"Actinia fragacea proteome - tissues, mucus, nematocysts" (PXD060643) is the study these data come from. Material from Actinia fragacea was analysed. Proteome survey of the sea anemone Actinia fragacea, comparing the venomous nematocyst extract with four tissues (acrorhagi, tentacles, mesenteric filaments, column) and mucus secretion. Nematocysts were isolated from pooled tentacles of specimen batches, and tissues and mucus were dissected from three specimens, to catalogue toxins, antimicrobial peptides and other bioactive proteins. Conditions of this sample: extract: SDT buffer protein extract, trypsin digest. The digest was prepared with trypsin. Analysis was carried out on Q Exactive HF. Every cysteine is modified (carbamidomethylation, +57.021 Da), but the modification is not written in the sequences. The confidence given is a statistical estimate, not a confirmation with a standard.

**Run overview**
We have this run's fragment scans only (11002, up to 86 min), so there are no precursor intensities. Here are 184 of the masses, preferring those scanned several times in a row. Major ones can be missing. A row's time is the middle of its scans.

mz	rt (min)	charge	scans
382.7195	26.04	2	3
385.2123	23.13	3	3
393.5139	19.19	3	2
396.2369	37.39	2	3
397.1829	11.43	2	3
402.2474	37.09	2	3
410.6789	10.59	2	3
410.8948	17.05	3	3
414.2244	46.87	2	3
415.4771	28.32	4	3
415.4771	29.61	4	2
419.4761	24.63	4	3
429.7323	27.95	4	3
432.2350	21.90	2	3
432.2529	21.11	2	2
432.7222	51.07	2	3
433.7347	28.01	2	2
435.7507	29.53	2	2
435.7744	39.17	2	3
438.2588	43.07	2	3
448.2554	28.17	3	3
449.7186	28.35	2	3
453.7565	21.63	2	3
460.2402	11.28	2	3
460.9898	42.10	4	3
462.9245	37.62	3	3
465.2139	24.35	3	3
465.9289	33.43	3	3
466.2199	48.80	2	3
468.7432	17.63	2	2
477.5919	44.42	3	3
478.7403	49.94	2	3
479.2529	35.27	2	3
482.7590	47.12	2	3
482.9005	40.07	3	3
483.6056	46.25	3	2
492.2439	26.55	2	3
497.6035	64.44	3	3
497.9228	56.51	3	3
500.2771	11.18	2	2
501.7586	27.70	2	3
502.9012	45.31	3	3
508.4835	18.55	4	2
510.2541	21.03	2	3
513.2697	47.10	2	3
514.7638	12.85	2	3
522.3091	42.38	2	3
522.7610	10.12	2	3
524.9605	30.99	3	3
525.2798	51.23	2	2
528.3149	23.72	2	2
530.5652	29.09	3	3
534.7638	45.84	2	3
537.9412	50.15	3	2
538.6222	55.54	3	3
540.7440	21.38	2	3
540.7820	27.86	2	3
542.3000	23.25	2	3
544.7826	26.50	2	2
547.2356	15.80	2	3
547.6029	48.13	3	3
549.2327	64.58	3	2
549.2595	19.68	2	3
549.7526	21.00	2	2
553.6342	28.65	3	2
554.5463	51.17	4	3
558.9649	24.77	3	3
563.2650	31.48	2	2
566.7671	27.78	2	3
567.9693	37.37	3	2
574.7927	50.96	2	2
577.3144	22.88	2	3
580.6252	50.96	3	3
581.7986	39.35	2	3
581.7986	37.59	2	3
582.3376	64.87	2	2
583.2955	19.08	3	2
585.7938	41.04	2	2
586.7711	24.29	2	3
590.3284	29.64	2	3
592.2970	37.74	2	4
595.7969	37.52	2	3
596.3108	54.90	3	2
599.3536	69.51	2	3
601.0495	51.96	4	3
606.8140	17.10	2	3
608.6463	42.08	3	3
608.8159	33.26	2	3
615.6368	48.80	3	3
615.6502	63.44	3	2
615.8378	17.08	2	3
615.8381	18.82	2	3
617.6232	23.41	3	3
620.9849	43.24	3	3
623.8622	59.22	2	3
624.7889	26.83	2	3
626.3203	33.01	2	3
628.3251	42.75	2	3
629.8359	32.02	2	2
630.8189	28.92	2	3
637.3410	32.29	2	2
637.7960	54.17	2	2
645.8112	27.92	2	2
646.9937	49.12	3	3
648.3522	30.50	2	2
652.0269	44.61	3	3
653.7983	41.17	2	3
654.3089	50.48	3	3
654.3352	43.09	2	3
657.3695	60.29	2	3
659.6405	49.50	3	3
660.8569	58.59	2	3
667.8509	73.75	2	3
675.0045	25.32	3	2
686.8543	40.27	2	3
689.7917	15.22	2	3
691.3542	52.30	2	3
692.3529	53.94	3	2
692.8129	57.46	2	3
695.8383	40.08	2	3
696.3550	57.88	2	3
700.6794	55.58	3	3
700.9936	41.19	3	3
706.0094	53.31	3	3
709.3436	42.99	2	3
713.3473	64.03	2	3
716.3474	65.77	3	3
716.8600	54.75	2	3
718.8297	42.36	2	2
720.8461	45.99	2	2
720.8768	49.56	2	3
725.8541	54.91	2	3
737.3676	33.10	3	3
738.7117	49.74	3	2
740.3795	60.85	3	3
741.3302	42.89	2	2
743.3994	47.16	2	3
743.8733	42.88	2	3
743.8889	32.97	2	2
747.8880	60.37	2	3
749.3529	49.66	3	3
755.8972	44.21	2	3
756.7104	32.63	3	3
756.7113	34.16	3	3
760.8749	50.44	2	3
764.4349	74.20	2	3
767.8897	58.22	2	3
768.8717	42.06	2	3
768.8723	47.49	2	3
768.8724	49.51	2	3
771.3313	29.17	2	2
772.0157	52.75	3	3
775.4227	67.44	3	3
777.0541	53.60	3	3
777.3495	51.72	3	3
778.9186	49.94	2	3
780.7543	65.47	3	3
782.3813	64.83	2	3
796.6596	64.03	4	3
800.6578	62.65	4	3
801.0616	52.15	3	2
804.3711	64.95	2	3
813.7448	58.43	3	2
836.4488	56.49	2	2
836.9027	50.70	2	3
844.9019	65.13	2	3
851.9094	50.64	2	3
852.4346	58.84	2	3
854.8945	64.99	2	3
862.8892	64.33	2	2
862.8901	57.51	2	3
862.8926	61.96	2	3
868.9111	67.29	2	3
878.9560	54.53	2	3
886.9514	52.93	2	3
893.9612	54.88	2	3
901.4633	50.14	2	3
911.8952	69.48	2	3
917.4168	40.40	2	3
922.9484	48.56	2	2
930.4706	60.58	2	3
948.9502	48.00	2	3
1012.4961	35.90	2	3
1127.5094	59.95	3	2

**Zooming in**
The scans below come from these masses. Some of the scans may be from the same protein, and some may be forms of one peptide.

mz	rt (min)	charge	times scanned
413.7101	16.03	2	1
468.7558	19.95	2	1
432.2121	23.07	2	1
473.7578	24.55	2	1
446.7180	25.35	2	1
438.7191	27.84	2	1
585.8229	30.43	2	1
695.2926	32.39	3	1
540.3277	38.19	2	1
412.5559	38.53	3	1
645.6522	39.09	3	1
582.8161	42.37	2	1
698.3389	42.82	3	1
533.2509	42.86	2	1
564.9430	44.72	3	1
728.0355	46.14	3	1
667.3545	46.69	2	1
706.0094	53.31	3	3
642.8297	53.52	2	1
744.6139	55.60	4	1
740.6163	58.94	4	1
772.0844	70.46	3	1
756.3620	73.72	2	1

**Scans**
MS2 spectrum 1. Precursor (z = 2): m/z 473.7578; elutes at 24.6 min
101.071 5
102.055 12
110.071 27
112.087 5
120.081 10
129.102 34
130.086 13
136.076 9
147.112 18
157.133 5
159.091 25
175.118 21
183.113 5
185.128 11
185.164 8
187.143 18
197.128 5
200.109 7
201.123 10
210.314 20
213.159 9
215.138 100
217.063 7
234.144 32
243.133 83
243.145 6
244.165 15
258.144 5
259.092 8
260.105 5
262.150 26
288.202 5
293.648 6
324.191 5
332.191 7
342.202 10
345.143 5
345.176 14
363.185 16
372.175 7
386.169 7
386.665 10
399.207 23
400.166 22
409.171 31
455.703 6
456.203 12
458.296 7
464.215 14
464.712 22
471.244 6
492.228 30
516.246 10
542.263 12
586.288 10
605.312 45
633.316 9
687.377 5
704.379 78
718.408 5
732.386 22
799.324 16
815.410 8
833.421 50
First choice: IEVLEESK, probability 99%
Matched peaks: Imm-E 102.055, y1-H2O 129.102, y1-NH3 130.086, y1 147.112, internal-VL-CO 185.164, internal-VL 213.159, a2 215.138, y2 234.144, b2 243.133, internal-EE 259.092, b3-H2O 324.191, b3 342.202, y3-H2O 345.176, y3 363.185, internal-LEE 372.175, internal-EVLE 471.244, y4 492.228, y5 605.312, y6 704.379, y7-H2O 815.410, y7 833.421

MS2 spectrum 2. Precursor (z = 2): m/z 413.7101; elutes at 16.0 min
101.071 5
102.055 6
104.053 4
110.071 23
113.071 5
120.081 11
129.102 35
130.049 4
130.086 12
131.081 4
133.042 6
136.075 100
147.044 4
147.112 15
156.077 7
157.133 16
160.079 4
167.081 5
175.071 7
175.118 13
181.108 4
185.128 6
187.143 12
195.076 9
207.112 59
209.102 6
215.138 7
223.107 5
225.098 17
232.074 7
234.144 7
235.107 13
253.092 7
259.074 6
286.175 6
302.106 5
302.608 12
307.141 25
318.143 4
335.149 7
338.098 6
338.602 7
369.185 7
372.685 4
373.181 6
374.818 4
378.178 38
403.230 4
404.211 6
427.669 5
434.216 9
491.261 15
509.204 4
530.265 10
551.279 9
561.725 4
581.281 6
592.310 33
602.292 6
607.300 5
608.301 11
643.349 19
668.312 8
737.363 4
First choice: AYTIACK, probability 98%
Matched peaks: y1-H2O 129.102, y1-NH3 130.086, Imm-C(cam) 133.042, Imm-Y 136.075, y1 147.112, internal-IA-CO 157.133, internal-IA 185.128, internal-TI-CO 187.143, a2 207.112, internal-TI 215.138, internal-AC 232.074, b2 235.107, internal-TIA 286.175, y2 307.141, b3-H2O 318.143, y6-H2O++ 369.185, y3 378.178, y4 491.261, y5 592.310, y6-H2O 737.363

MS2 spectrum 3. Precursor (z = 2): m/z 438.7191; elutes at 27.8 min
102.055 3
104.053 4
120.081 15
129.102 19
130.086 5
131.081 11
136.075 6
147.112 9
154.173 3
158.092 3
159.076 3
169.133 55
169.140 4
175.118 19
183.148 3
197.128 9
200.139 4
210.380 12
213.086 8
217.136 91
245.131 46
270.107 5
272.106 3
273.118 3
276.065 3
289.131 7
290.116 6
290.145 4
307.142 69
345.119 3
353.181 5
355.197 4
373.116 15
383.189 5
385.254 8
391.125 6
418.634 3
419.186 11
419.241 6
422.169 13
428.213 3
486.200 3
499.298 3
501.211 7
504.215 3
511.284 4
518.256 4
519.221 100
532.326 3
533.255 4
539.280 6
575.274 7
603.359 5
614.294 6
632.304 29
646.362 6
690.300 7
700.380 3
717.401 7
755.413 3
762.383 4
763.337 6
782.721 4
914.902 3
First choice: IMIPDCK, probability 99%
Matched peaks: Imm-M 104.053, y1-H2O 129.102, y1-NH3 130.086, y1 147.112, internal-PD 213.086, a2 217.136, b2 245.131, internal-DC 276.065, y2-H2O 289.131, y2-NH3 290.116, y2 307.142, internal-PDC 373.116, y3 422.169, internal-IPDC 486.200, y4-H2O 501.211, y4 519.221, y5-H2O 614.294, y5 632.304, y6 763.337
Apparently also in the isolation window: SANALLMR, charge 2, m/z 438.24; its peaks: b2 159.076, y1 175.118, b3 273.118, y3 419.241, y4 532.326, y5 603.359, y6 717.401

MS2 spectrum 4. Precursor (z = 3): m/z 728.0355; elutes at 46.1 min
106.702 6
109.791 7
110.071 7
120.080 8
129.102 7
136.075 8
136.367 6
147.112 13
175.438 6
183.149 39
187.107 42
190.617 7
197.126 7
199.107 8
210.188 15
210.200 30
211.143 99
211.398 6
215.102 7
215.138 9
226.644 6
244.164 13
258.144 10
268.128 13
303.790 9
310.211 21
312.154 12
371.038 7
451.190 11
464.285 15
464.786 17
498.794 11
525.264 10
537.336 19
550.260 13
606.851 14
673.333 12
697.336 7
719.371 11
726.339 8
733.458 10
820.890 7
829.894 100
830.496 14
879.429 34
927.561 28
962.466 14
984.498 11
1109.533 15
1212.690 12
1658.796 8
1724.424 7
First choice: DVPLVPTDHVFHVNSSYQK, probability 99%
Matched peaks: Imm-H 110.071, Imm-F 120.080, y1-H2O 129.102, Imm-Y 136.075, y1 147.112, a2 187.107, b2 215.102, y2-NH3 258.144, internal-VPL 310.211, b3 312.154, internal-PTDH 451.190, y4 525.264, internal-PTDHV 550.260, y11++ 673.333, y6 726.339, y14-H2O++ 820.890, y14++ 829.894, y15++ 879.429, y8 962.466, y17++ 984.498, y9 1109.533, y14 1658.796

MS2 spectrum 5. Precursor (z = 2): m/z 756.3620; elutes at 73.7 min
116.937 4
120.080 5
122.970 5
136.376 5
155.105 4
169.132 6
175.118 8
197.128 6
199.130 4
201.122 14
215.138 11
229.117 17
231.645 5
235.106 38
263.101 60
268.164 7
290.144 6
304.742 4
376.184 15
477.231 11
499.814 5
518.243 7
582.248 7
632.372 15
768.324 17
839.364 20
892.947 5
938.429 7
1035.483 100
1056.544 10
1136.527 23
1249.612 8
First choice: DFLTPVAWYEDR, probability 99%
Matched peaks: Imm-F 120.080, internal-PV-CO 169.132, y1 175.118, internal-PV 197.128, internal-LT 215.138, a2 235.106, b2 263.101, internal-PVA 268.164, y2 290.144, b3 376.184, b4 477.231, y8++ 518.243, y4 582.248, y5 768.324, y6 839.364, y7 938.429, y8 1035.483, y9 1136.527, y10 1249.612

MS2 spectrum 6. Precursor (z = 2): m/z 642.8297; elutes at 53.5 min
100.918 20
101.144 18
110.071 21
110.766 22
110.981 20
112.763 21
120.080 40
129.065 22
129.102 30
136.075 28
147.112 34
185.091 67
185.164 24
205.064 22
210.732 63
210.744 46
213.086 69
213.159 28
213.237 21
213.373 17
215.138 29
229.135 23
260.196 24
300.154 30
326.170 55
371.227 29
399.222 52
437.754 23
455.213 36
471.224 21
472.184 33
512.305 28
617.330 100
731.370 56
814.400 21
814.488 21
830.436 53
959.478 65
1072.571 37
First choice: DPLEVNPMEIK, probability 99%
Matched peaks: y1-H2O 129.102, y1 147.112, a2 185.091, b2 213.086, y2 260.196, b3 326.170, y3-H2O 371.227, b4 455.213, internal-PMEI 471.224, internal-NPME 472.184, y5 617.330, y6 731.370, y7 830.436, y8 959.478, y9 1072.571

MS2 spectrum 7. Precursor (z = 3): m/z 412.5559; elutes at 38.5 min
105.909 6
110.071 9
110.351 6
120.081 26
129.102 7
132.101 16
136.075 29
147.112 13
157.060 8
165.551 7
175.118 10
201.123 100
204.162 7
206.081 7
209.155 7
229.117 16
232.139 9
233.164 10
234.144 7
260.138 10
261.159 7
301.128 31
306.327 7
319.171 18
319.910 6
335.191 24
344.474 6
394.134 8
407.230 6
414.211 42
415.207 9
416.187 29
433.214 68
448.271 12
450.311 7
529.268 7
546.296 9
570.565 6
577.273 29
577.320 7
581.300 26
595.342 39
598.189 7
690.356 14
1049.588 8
First choice: YHIYLLNSGR, probability 99%
Matched peaks: Imm-H 110.071, Imm-Y 136.075, y1 175.118, y2 232.139, b2 301.128, y3 319.171, b3 414.211, y4-H2O 415.207, y4-NH3 416.187, y4 433.214, y5-NH3 529.268, y5 546.296, b4 577.273, b5 690.356

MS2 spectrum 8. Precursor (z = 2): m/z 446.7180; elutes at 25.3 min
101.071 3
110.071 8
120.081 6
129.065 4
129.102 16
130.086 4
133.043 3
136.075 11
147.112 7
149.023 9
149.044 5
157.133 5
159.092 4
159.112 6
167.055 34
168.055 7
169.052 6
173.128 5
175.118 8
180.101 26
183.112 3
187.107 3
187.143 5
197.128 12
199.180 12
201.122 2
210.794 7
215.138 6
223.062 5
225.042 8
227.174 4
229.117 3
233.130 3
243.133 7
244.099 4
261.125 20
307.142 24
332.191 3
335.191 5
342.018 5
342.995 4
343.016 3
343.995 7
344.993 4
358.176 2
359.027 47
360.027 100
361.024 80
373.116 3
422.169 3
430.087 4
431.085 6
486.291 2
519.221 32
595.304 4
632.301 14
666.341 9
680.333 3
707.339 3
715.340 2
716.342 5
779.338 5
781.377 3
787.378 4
Relative to scan 3, this peptide measures about 16.00 Da heavier. Recurring here: that scan's y1, y2, y3, y4 and y5. Shifted by that mass: scan 3's b2 to 261.125, y6 to 779.338.
First choice: IM[+15.9949]IPDCK, probability 98%
Matched peaks: y1-H2O 129.102, y1-NH3 130.086, Imm-C(cam) 133.043, y1 147.112, b2-CH4SO 197.128, a2 233.130, b2 261.125, y2 307.142, y3 422.169, y4 519.221, y5 632.301, y6-CH4SO 715.340, y6 779.338

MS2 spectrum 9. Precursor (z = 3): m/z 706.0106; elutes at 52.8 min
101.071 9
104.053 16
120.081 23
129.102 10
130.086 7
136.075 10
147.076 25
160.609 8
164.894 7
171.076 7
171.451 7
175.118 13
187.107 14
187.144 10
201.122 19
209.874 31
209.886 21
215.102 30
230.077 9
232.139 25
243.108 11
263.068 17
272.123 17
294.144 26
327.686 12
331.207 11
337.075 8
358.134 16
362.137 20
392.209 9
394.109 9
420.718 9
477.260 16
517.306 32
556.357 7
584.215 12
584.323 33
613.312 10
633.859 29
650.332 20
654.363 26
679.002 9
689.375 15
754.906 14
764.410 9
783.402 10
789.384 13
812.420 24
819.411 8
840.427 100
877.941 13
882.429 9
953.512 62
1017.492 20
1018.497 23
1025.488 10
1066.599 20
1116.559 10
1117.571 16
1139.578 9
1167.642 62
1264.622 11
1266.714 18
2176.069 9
First choice: no reliable match

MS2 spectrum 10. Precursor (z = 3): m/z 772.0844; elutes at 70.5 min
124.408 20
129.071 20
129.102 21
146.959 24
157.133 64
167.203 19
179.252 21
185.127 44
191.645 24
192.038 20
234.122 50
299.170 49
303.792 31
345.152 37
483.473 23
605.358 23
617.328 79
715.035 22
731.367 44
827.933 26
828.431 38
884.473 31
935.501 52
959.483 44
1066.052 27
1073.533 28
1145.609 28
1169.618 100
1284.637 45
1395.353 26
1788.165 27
Compared with scan 6, the neutral mass is about 1029.59 Da heavier. The peaks in common include that scan's y5, y6 and y8.
First choice: LANFTILEKDPLEVNPMEIK, probability 90%
Matched peaks: y1-H2O 129.102, a2 157.133, b2 185.127, b3 299.170, y5 617.328, y6 731.367, y14++ 827.933, y14++ isotope 828.431, y15++ 884.473, y8 959.483, b10 1145.609, y10 1169.618, y11 1284.637

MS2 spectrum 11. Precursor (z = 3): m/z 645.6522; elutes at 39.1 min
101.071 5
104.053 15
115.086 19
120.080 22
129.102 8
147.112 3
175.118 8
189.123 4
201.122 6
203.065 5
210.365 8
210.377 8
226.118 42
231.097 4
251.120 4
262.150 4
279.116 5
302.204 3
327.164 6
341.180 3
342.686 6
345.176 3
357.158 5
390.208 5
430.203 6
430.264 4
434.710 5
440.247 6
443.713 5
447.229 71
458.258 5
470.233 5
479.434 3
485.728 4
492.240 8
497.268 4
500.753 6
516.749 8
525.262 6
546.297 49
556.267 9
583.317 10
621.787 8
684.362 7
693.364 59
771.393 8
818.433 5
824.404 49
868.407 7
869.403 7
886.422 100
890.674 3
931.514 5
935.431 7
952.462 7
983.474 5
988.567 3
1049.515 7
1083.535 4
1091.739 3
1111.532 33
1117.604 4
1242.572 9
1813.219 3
First choice: unknown

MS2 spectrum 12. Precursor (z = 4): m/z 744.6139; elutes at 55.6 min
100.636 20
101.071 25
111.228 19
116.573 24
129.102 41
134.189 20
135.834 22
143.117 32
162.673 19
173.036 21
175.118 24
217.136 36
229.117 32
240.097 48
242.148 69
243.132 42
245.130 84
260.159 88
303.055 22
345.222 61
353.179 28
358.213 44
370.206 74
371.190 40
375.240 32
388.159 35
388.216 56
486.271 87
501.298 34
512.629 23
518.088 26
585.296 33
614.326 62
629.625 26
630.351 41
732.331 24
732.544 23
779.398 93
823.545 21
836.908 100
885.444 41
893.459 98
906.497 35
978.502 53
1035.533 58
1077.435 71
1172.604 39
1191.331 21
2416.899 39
First choice: KAEQQM[+15.9949]CQGILDGTLNHEYLGIDGLR, probability 99%
Matched peaks: Imm-Q 101.071, y1 175.118, y3 345.222, b5 585.296, y6 630.351, b6 732.331, y14++ 779.398, y15++ 836.908, y16++ 893.459, y8 906.497, y18++ 978.502, y9 1035.533, b9 1077.435, y10 1172.604

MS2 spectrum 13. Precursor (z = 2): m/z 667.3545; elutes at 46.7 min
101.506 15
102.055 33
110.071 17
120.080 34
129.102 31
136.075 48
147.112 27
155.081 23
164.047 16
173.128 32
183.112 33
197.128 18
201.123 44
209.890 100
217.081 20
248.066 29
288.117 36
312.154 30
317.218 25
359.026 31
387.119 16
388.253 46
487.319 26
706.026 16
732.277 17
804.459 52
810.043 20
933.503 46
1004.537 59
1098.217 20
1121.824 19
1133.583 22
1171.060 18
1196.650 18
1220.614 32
First choice: LSEAESMVVAGIK, probability 99%
Matched peaks: Imm-E 102.055, y1-H2O 129.102, y1 147.112, a2 173.128, b2-H2O 183.112, b2 201.123, internal-SE 217.081, internal-SEA 288.117, b3-H2O 312.154, y3 317.218, y4 388.253, y5 487.319, y8 804.459, y9 933.503, y10 1004.537, y11 1133.583, y12 1220.614

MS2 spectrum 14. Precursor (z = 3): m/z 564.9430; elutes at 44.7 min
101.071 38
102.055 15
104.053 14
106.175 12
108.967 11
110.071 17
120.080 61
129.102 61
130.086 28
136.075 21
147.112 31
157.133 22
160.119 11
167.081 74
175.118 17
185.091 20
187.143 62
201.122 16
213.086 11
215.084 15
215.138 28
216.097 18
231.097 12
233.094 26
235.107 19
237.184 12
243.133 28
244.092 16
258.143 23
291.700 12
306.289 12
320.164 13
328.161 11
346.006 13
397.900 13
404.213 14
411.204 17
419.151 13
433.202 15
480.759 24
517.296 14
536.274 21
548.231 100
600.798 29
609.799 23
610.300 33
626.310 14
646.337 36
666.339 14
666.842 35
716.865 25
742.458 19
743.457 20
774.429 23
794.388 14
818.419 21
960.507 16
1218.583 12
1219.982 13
First choice: EMTLEEWKEIQEK, probability 99%
Matched peaks: Imm-Q 101.071, a1 102.055, Imm-M 104.053, y1-H2O 129.102, y1-NH3 130.086, y1 147.112, a2 233.094, y2-H2O 258.143, y3 404.213, y7++ 480.759, y4 517.296, y8-H2O++ 536.274, y9-H2O++ 600.798, y9++ 609.799, y9++ isotope 610.300, y5 646.337, y10++ 666.339, y11++ 716.865, y6 774.429, y7 960.507, y9 1218.583

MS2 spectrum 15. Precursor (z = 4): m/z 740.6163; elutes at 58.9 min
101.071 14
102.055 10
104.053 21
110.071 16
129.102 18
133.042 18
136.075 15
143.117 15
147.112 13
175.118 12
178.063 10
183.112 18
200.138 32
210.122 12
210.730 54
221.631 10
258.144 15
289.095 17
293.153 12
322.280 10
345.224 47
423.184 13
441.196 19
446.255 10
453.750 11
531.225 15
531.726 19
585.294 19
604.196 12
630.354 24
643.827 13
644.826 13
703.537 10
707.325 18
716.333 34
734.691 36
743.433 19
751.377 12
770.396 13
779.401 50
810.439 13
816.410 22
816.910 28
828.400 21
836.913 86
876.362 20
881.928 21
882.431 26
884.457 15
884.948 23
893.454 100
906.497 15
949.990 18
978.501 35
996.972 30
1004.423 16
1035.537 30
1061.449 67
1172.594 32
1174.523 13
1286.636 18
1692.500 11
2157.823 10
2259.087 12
Relative to scan 12, this peptide measures about 15.99 Da lighter. The peaks in common include scan 12's y6, y8, y9, y10, y14++, y15++, y16++ and y18++. Shifted by that mass: that scan's b6 to 716.333, b9 to 1061.449.
First choice: KAEQQMCQGILDGTLNHEYLGIDGLR, probability 99%
Matched peaks: Imm-Q 101.071, Imm-E 102.055, Imm-M 104.053, Imm-H 110.071, Imm-C(cam) 133.042, Imm-Y 136.075, y1 175.118, b2-NH3 183.112, b2 200.138, internal-CQ 289.095, b5++ 293.153, y3 345.224, y8++ 453.750, b9++ 531.225, b9++ isotope 531.726, b5 585.294, y6 630.354, y11++ 643.827, b6 716.333, y7 743.433, y14-H2O++ 770.396, y14++ 779.401, b15-H2O++ 828.400, y15++ 836.913, b7 876.362, y16-H2O++ 884.457, y16-NH3++ 884.948, y16++ 893.454, y8 906.497, y17++ 949.990, y18++ 978.501, b8 1004.423, y9 1035.537, b9 1061.449, y10 1172.594, b10 1174.523, y11 1286.636

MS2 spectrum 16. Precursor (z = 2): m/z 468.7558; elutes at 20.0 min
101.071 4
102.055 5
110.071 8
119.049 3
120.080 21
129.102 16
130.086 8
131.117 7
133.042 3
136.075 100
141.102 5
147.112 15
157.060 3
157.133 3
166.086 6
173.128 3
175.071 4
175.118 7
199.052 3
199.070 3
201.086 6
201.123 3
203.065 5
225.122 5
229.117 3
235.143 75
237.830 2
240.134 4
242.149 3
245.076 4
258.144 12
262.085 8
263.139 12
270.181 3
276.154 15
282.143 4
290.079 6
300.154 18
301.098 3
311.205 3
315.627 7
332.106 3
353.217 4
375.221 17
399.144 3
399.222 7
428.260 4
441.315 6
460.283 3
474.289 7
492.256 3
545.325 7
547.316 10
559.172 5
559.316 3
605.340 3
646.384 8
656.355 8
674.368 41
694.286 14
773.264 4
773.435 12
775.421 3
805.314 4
First choice: YVEAVVEK, probability 99%
Matched peaks: Imm-E 102.055, y1-H2O 129.102, y1-NH3 130.086, Imm-Y 136.075, y1 147.112, internal-EA 201.086, internal-VE-CO 201.123, internal-VE 229.117, a2 235.143, y2-H2O 258.144, b2 263.139, internal-AVV 270.181, y2 276.154, internal-VEA-H2O 282.143, internal-VEA 300.154, y3 375.221, internal-VEAV 399.222, y4 474.289, y5 545.325, y6-H2O 656.355, y6 674.368, y7 773.435

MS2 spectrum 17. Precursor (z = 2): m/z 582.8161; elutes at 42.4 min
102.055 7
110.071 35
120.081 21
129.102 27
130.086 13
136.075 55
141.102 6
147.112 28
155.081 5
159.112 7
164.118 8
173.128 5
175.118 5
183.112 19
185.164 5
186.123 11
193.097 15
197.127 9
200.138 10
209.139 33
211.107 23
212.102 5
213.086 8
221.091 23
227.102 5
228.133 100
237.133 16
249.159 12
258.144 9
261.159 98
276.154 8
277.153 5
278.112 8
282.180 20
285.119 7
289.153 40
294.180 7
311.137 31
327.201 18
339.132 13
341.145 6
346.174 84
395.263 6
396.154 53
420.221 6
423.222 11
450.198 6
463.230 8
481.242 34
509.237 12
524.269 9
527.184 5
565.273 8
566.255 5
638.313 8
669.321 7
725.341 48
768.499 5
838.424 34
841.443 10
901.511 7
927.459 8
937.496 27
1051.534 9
First choice: LNVLSNTFEK, probability 99%
Matched peaks: Imm-E 102.055, Imm-F 120.081, y1-H2O 129.102, y1-NH3 130.086, y1 147.112, a2 200.138, b2-NH3 211.107, b2 228.133, y2-H2O 258.144, y2 276.154, b3 327.201, y3 423.222, internal-SNTF 450.198, y4 524.269, y5 638.313, y6 725.341, y7 838.424, y8 937.496, y9 1051.534

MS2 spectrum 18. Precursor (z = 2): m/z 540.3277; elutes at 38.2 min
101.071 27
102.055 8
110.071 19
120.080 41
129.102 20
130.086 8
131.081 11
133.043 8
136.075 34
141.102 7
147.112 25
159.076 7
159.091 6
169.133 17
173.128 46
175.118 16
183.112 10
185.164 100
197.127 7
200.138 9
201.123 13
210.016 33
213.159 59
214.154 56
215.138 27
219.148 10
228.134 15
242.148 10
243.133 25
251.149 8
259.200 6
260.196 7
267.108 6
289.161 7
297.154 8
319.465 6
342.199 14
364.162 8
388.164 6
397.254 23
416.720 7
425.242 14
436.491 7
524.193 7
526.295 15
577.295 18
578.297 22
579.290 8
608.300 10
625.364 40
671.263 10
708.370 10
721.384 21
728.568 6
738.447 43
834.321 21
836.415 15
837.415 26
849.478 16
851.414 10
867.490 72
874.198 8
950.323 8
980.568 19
First choice: VLEIVEHLK, probability 99%
Matched peaks: Imm-E 102.055, Imm-H 110.071, y1-H2O 129.102, y1-NH3 130.086, y1 147.112, a2 185.164, b2 213.159, y2 260.196, b3 342.199, y3 397.254, y7-H2O++ 425.242, y4 526.295, y5 625.364, y6 738.447, y7-H2O 849.478, y7 867.490, y8 980.568

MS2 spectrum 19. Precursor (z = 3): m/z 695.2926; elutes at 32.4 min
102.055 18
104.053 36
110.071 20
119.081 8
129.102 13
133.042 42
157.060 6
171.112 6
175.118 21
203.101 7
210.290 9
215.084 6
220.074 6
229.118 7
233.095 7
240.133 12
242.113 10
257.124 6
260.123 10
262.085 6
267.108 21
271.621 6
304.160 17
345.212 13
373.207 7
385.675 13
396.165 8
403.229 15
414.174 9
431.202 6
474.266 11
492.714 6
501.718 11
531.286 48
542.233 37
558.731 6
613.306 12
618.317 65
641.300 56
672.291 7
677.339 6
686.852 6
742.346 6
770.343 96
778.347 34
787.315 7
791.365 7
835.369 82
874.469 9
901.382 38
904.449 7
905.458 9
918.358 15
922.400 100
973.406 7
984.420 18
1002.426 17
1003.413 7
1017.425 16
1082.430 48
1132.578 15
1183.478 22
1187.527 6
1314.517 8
First choice: HEFQVEMTCSGCSGAVER, probability 99%
Matched peaks: Imm-E 102.055, Imm-M 104.053, Imm-H 110.071, Imm-C(cam) 133.042, internal-AV 171.112, y1 175.118, internal-MT-H2O 215.084, internal-VE 229.118, internal-MT 233.095, internal-TC 262.085, b2 267.108, b4++ 271.621, y2 304.160, b6++ 385.675, b3-H2O 396.165, y3 403.229, b3 414.174, y4 474.266, b8-H2O++ 492.714, b8++ 501.718, y5 531.286, b4 542.233, a5 613.306, y6 618.317, b5 641.300, a6 742.346, b6 770.343, y7 778.347, y8 835.369, b7 901.382, y9 922.400, b8-H2O 984.420, b8 1002.426, y10 1082.430, y11 1183.478, y12 1314.517

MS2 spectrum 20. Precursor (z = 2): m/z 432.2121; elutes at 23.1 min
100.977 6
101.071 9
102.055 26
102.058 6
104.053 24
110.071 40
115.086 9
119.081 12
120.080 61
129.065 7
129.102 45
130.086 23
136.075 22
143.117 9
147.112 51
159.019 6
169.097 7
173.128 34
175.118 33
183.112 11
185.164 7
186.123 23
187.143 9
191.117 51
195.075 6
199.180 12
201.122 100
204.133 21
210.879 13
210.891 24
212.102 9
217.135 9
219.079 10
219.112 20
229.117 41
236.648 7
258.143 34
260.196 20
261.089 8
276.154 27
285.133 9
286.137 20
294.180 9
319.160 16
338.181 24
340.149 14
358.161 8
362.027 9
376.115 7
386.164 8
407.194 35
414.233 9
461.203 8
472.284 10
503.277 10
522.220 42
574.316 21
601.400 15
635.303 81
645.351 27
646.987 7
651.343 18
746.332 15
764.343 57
First choice: VEIDMEK, probability 99%
Matched peaks: Imm-E 102.055, Imm-M 104.053, y1-H2O 129.102, y1-NH3 130.086, y1 147.112, a2 201.122, b2 229.117, y2-H2O 258.143, y2 276.154, internal-EID-H2O 340.149, internal-EID 358.161, internal-DME 376.115, y3 407.194, y4 522.220, y5 635.303, y6-H2O 746.332, y6 764.343

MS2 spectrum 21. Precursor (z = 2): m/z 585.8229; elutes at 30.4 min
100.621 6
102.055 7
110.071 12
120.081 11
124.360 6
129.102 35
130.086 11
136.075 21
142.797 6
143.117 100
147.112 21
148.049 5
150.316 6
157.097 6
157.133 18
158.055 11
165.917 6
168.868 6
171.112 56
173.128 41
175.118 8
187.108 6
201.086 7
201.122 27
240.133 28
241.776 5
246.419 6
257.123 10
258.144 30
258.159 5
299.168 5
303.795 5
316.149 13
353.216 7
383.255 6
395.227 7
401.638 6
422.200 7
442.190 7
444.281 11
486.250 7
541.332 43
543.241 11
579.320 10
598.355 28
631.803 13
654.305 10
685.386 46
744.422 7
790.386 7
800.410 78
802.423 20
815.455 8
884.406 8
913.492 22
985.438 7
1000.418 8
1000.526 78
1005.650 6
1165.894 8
First choice: AVSLDSGPPTVK, probability 99%
Matched peaks: y1-H2O 129.102, y1-NH3 130.086, a2 143.117, y1 147.112, b2 171.112, internal-SL-CO 173.128, internal-VS 187.108, internal-SL 201.122, b3-H2O 240.133, b3 258.144, internal-SLD 316.149, b4-H2O 353.216, internal-PPTV 395.227, y4 444.281, b5 486.250, y5 541.332, y6 598.355, y7 685.386, y8 800.410, y9 913.492, y10 1000.526

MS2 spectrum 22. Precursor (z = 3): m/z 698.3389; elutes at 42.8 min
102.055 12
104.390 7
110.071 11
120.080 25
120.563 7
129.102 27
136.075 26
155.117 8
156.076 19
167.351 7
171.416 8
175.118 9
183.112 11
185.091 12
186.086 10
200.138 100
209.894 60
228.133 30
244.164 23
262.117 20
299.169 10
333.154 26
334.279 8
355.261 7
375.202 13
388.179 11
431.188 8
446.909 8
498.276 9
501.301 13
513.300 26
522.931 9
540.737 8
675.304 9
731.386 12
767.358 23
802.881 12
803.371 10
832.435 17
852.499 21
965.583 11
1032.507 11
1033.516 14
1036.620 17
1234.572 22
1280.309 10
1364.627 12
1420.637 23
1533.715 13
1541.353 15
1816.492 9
First choice: NLFNALGESDAETTEEKPK, probability 99%
Matched peaks: Imm-E 102.055, Imm-F 120.080, y1-H2O 129.102, a2 200.138, b2 228.133, y2 244.164, internal-NAL 299.169, internal-FNA 333.154, b3 375.202, y4 501.301, y6 731.386, y14++ 767.358, y15++ 802.881, y7 832.435, y9 1032.507, y11 1234.572, y13 1420.637, y14 1533.715

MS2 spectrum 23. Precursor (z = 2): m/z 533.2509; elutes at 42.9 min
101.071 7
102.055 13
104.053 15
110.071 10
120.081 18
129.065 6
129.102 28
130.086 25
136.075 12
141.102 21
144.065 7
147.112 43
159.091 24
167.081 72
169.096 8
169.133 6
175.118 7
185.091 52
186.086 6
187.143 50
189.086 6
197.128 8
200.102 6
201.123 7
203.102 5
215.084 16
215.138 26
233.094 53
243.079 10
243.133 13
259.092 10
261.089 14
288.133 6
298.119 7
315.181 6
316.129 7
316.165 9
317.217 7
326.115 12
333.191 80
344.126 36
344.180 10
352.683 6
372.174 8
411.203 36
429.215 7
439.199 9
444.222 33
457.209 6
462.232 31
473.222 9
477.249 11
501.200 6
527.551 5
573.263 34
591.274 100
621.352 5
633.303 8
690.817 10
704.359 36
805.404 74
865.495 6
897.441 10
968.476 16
Compared with scan 14, this peptide measures about 627.32 Da lighter. The peaks in common include scan 14's y1. Moved by the same mass, divided by the ion's charge: that scan's y7 to 333.191 (y2 here), y9 to 591.274 (y4 here), y10++ to 352.683 (y5++ here).
First choice: EMTLEEWK, probability 99%
Matched peaks: a1 102.055, Imm-M 104.053, y1-H2O 129.102, y1-NH3 130.086, y1 147.112, Imm-W 159.091, internal-TL-CO 187.143, internal-TL-H2O 197.128, internal-TL 215.138, a2 233.094, b2-H2O 243.079, internal-LE 243.133, internal-EE 259.092, b2 261.089, internal-EW-CO 288.133, internal-EW-H2O 298.119, y2-H2O 315.181, internal-EW 316.129, y2-NH3 316.165, y2 333.191, b3-H2O 344.126, internal-TLE 344.180, y5++ 352.683, internal-LEE 372.174, y3-H2O 444.222, b4-H2O 457.209, y3 462.232, internal-TLEE 473.222, y4-H2O 573.263, y4 591.274, y5 704.359, y6 805.404

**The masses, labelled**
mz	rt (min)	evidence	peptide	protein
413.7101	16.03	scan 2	AYTIACK	Hemicentin-1-like (A0A6P8IMS7)
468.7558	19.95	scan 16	YVEAVVEK	a variant or close relative of Uncharacterized protein LOC116301762 (A0A6P8IJX0)
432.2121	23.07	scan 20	VEIDMEK	Copper transport protein ATOX1 (A0A6P8J5W7)
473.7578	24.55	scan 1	IEVLEESK	Tubulin-specific chaperone A (A0A6P8J110)
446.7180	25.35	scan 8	IM[+15.9949]IPDCK	Tubulin-specific chaperone A (A0A6P8J110)
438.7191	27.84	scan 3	IMIPDCK	Tubulin-specific chaperone A (A0A6P8J110)
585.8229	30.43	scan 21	AVSLDSGPPTVK	Uncharacterized protein LOC116290248 (A0A6P8HKI2)
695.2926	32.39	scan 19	HEFQVEMTCSGCSGAVER	Copper transport protein ATOX1 (A0A6P8J5W7)
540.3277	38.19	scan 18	VLEIVEHLK	Uncharacterized protein LOC116301762 (A0A6P8IJX0)
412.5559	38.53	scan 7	YHIYLLNSGR	Aspartate aminotransferase (A0A6P8HQA5)
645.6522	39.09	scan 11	unassigned	-
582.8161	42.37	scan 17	LNVLSNTFEK	Calpain-B-like isoform X1 (A0A6P8HTG6)
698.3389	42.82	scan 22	NLFNALGESDAETTEEKPK	Collagen alpha-1(II) chain-like (A0A6P8JA94)
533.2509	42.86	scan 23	EMTLEEWK	Plasminogen activator inhibitor 1 RNA-binding protein-like isoform X1 (A0A6P8IIE3)
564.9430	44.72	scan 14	EMTLEEWKEIQEK	Plasminogen activator inhibitor 1 RNA-binding protein-like isoform X1 (A0A6P8IIE3)
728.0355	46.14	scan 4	DVPLVPTDHVFHVNSSYQK	Aspartate aminotransferase (A0A6P8HQA5)
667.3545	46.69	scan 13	LSEAESMVVAGIK	Uncharacterized protein LOC116290248 (A0A6P8HKI2)
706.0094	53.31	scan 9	unassigned	-
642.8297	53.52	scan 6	DPLEVNPMEIK	Uncharacterized protein LOC116301762 (A0A6P8IJX0)
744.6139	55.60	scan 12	KAEQQM[+15.9949]CQGILDGTLNHEYLGIDGLR	Aspartate aminotransferase (A0A6P8HQA5)
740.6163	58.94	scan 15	KAEQQMCQGILDGTLNHEYLGIDGLR	Aspartate aminotransferase (A0A6P8HQA5)
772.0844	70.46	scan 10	LANFTILEKDPLEVNPMEIK	Uncharacterized protein LOC116301762 (A0A6P8IJX0)
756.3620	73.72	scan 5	DFLTPVAWYEDR	Homogentisate 1,2-dioxygenase (A0A6P8IQS8)

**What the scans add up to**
- Scans 1, 3 and 8: 2 peptides of Tubulin-specific chaperone A (LOC116307163, A0A6P8J110, Actinia tenebrosa). These scans cover residues 57-71 of its 112 residues.
- Scans 4, 7, 12 and 15: 3 peptides of Aspartate aminotransferase (LOC116291719, A0A6P8HQA5, Actinia tenebrosa). These scans cover residues 10-28, 57-82 and 378-387 of its 413 residues.
- Scans 6, 10, 16 and 18: 4 peptides of Uncharacterized protein LOC116301762 (LOC116301762, A0A6P8IJX0, Actinia tenebrosa) or of its close relatives.
- Scans 13 and 21: 2 peptides of Uncharacterized protein LOC116290248 (LOC116290248, A0A6P8HKI2, Actinia tenebrosa). These scans cover residues 89-101 and 307-318 of its 385 residues.
- Scans 14 and 23: 2 peptides of Plasminogen activator inhibitor 1 RNA-binding protein-like isoform X1 (LOC116301688, A0A6P8IIE3, Actinia tenebrosa). These scans cover residues 264-276 of its 402 residues.
- Scans 19 and 20: 2 peptides of Copper transport protein ATOX1 (LOC116308773, A0A6P8J5W7, Actinia tenebrosa). These scans cover residues 5-22 and 33-39 of its 70 residues.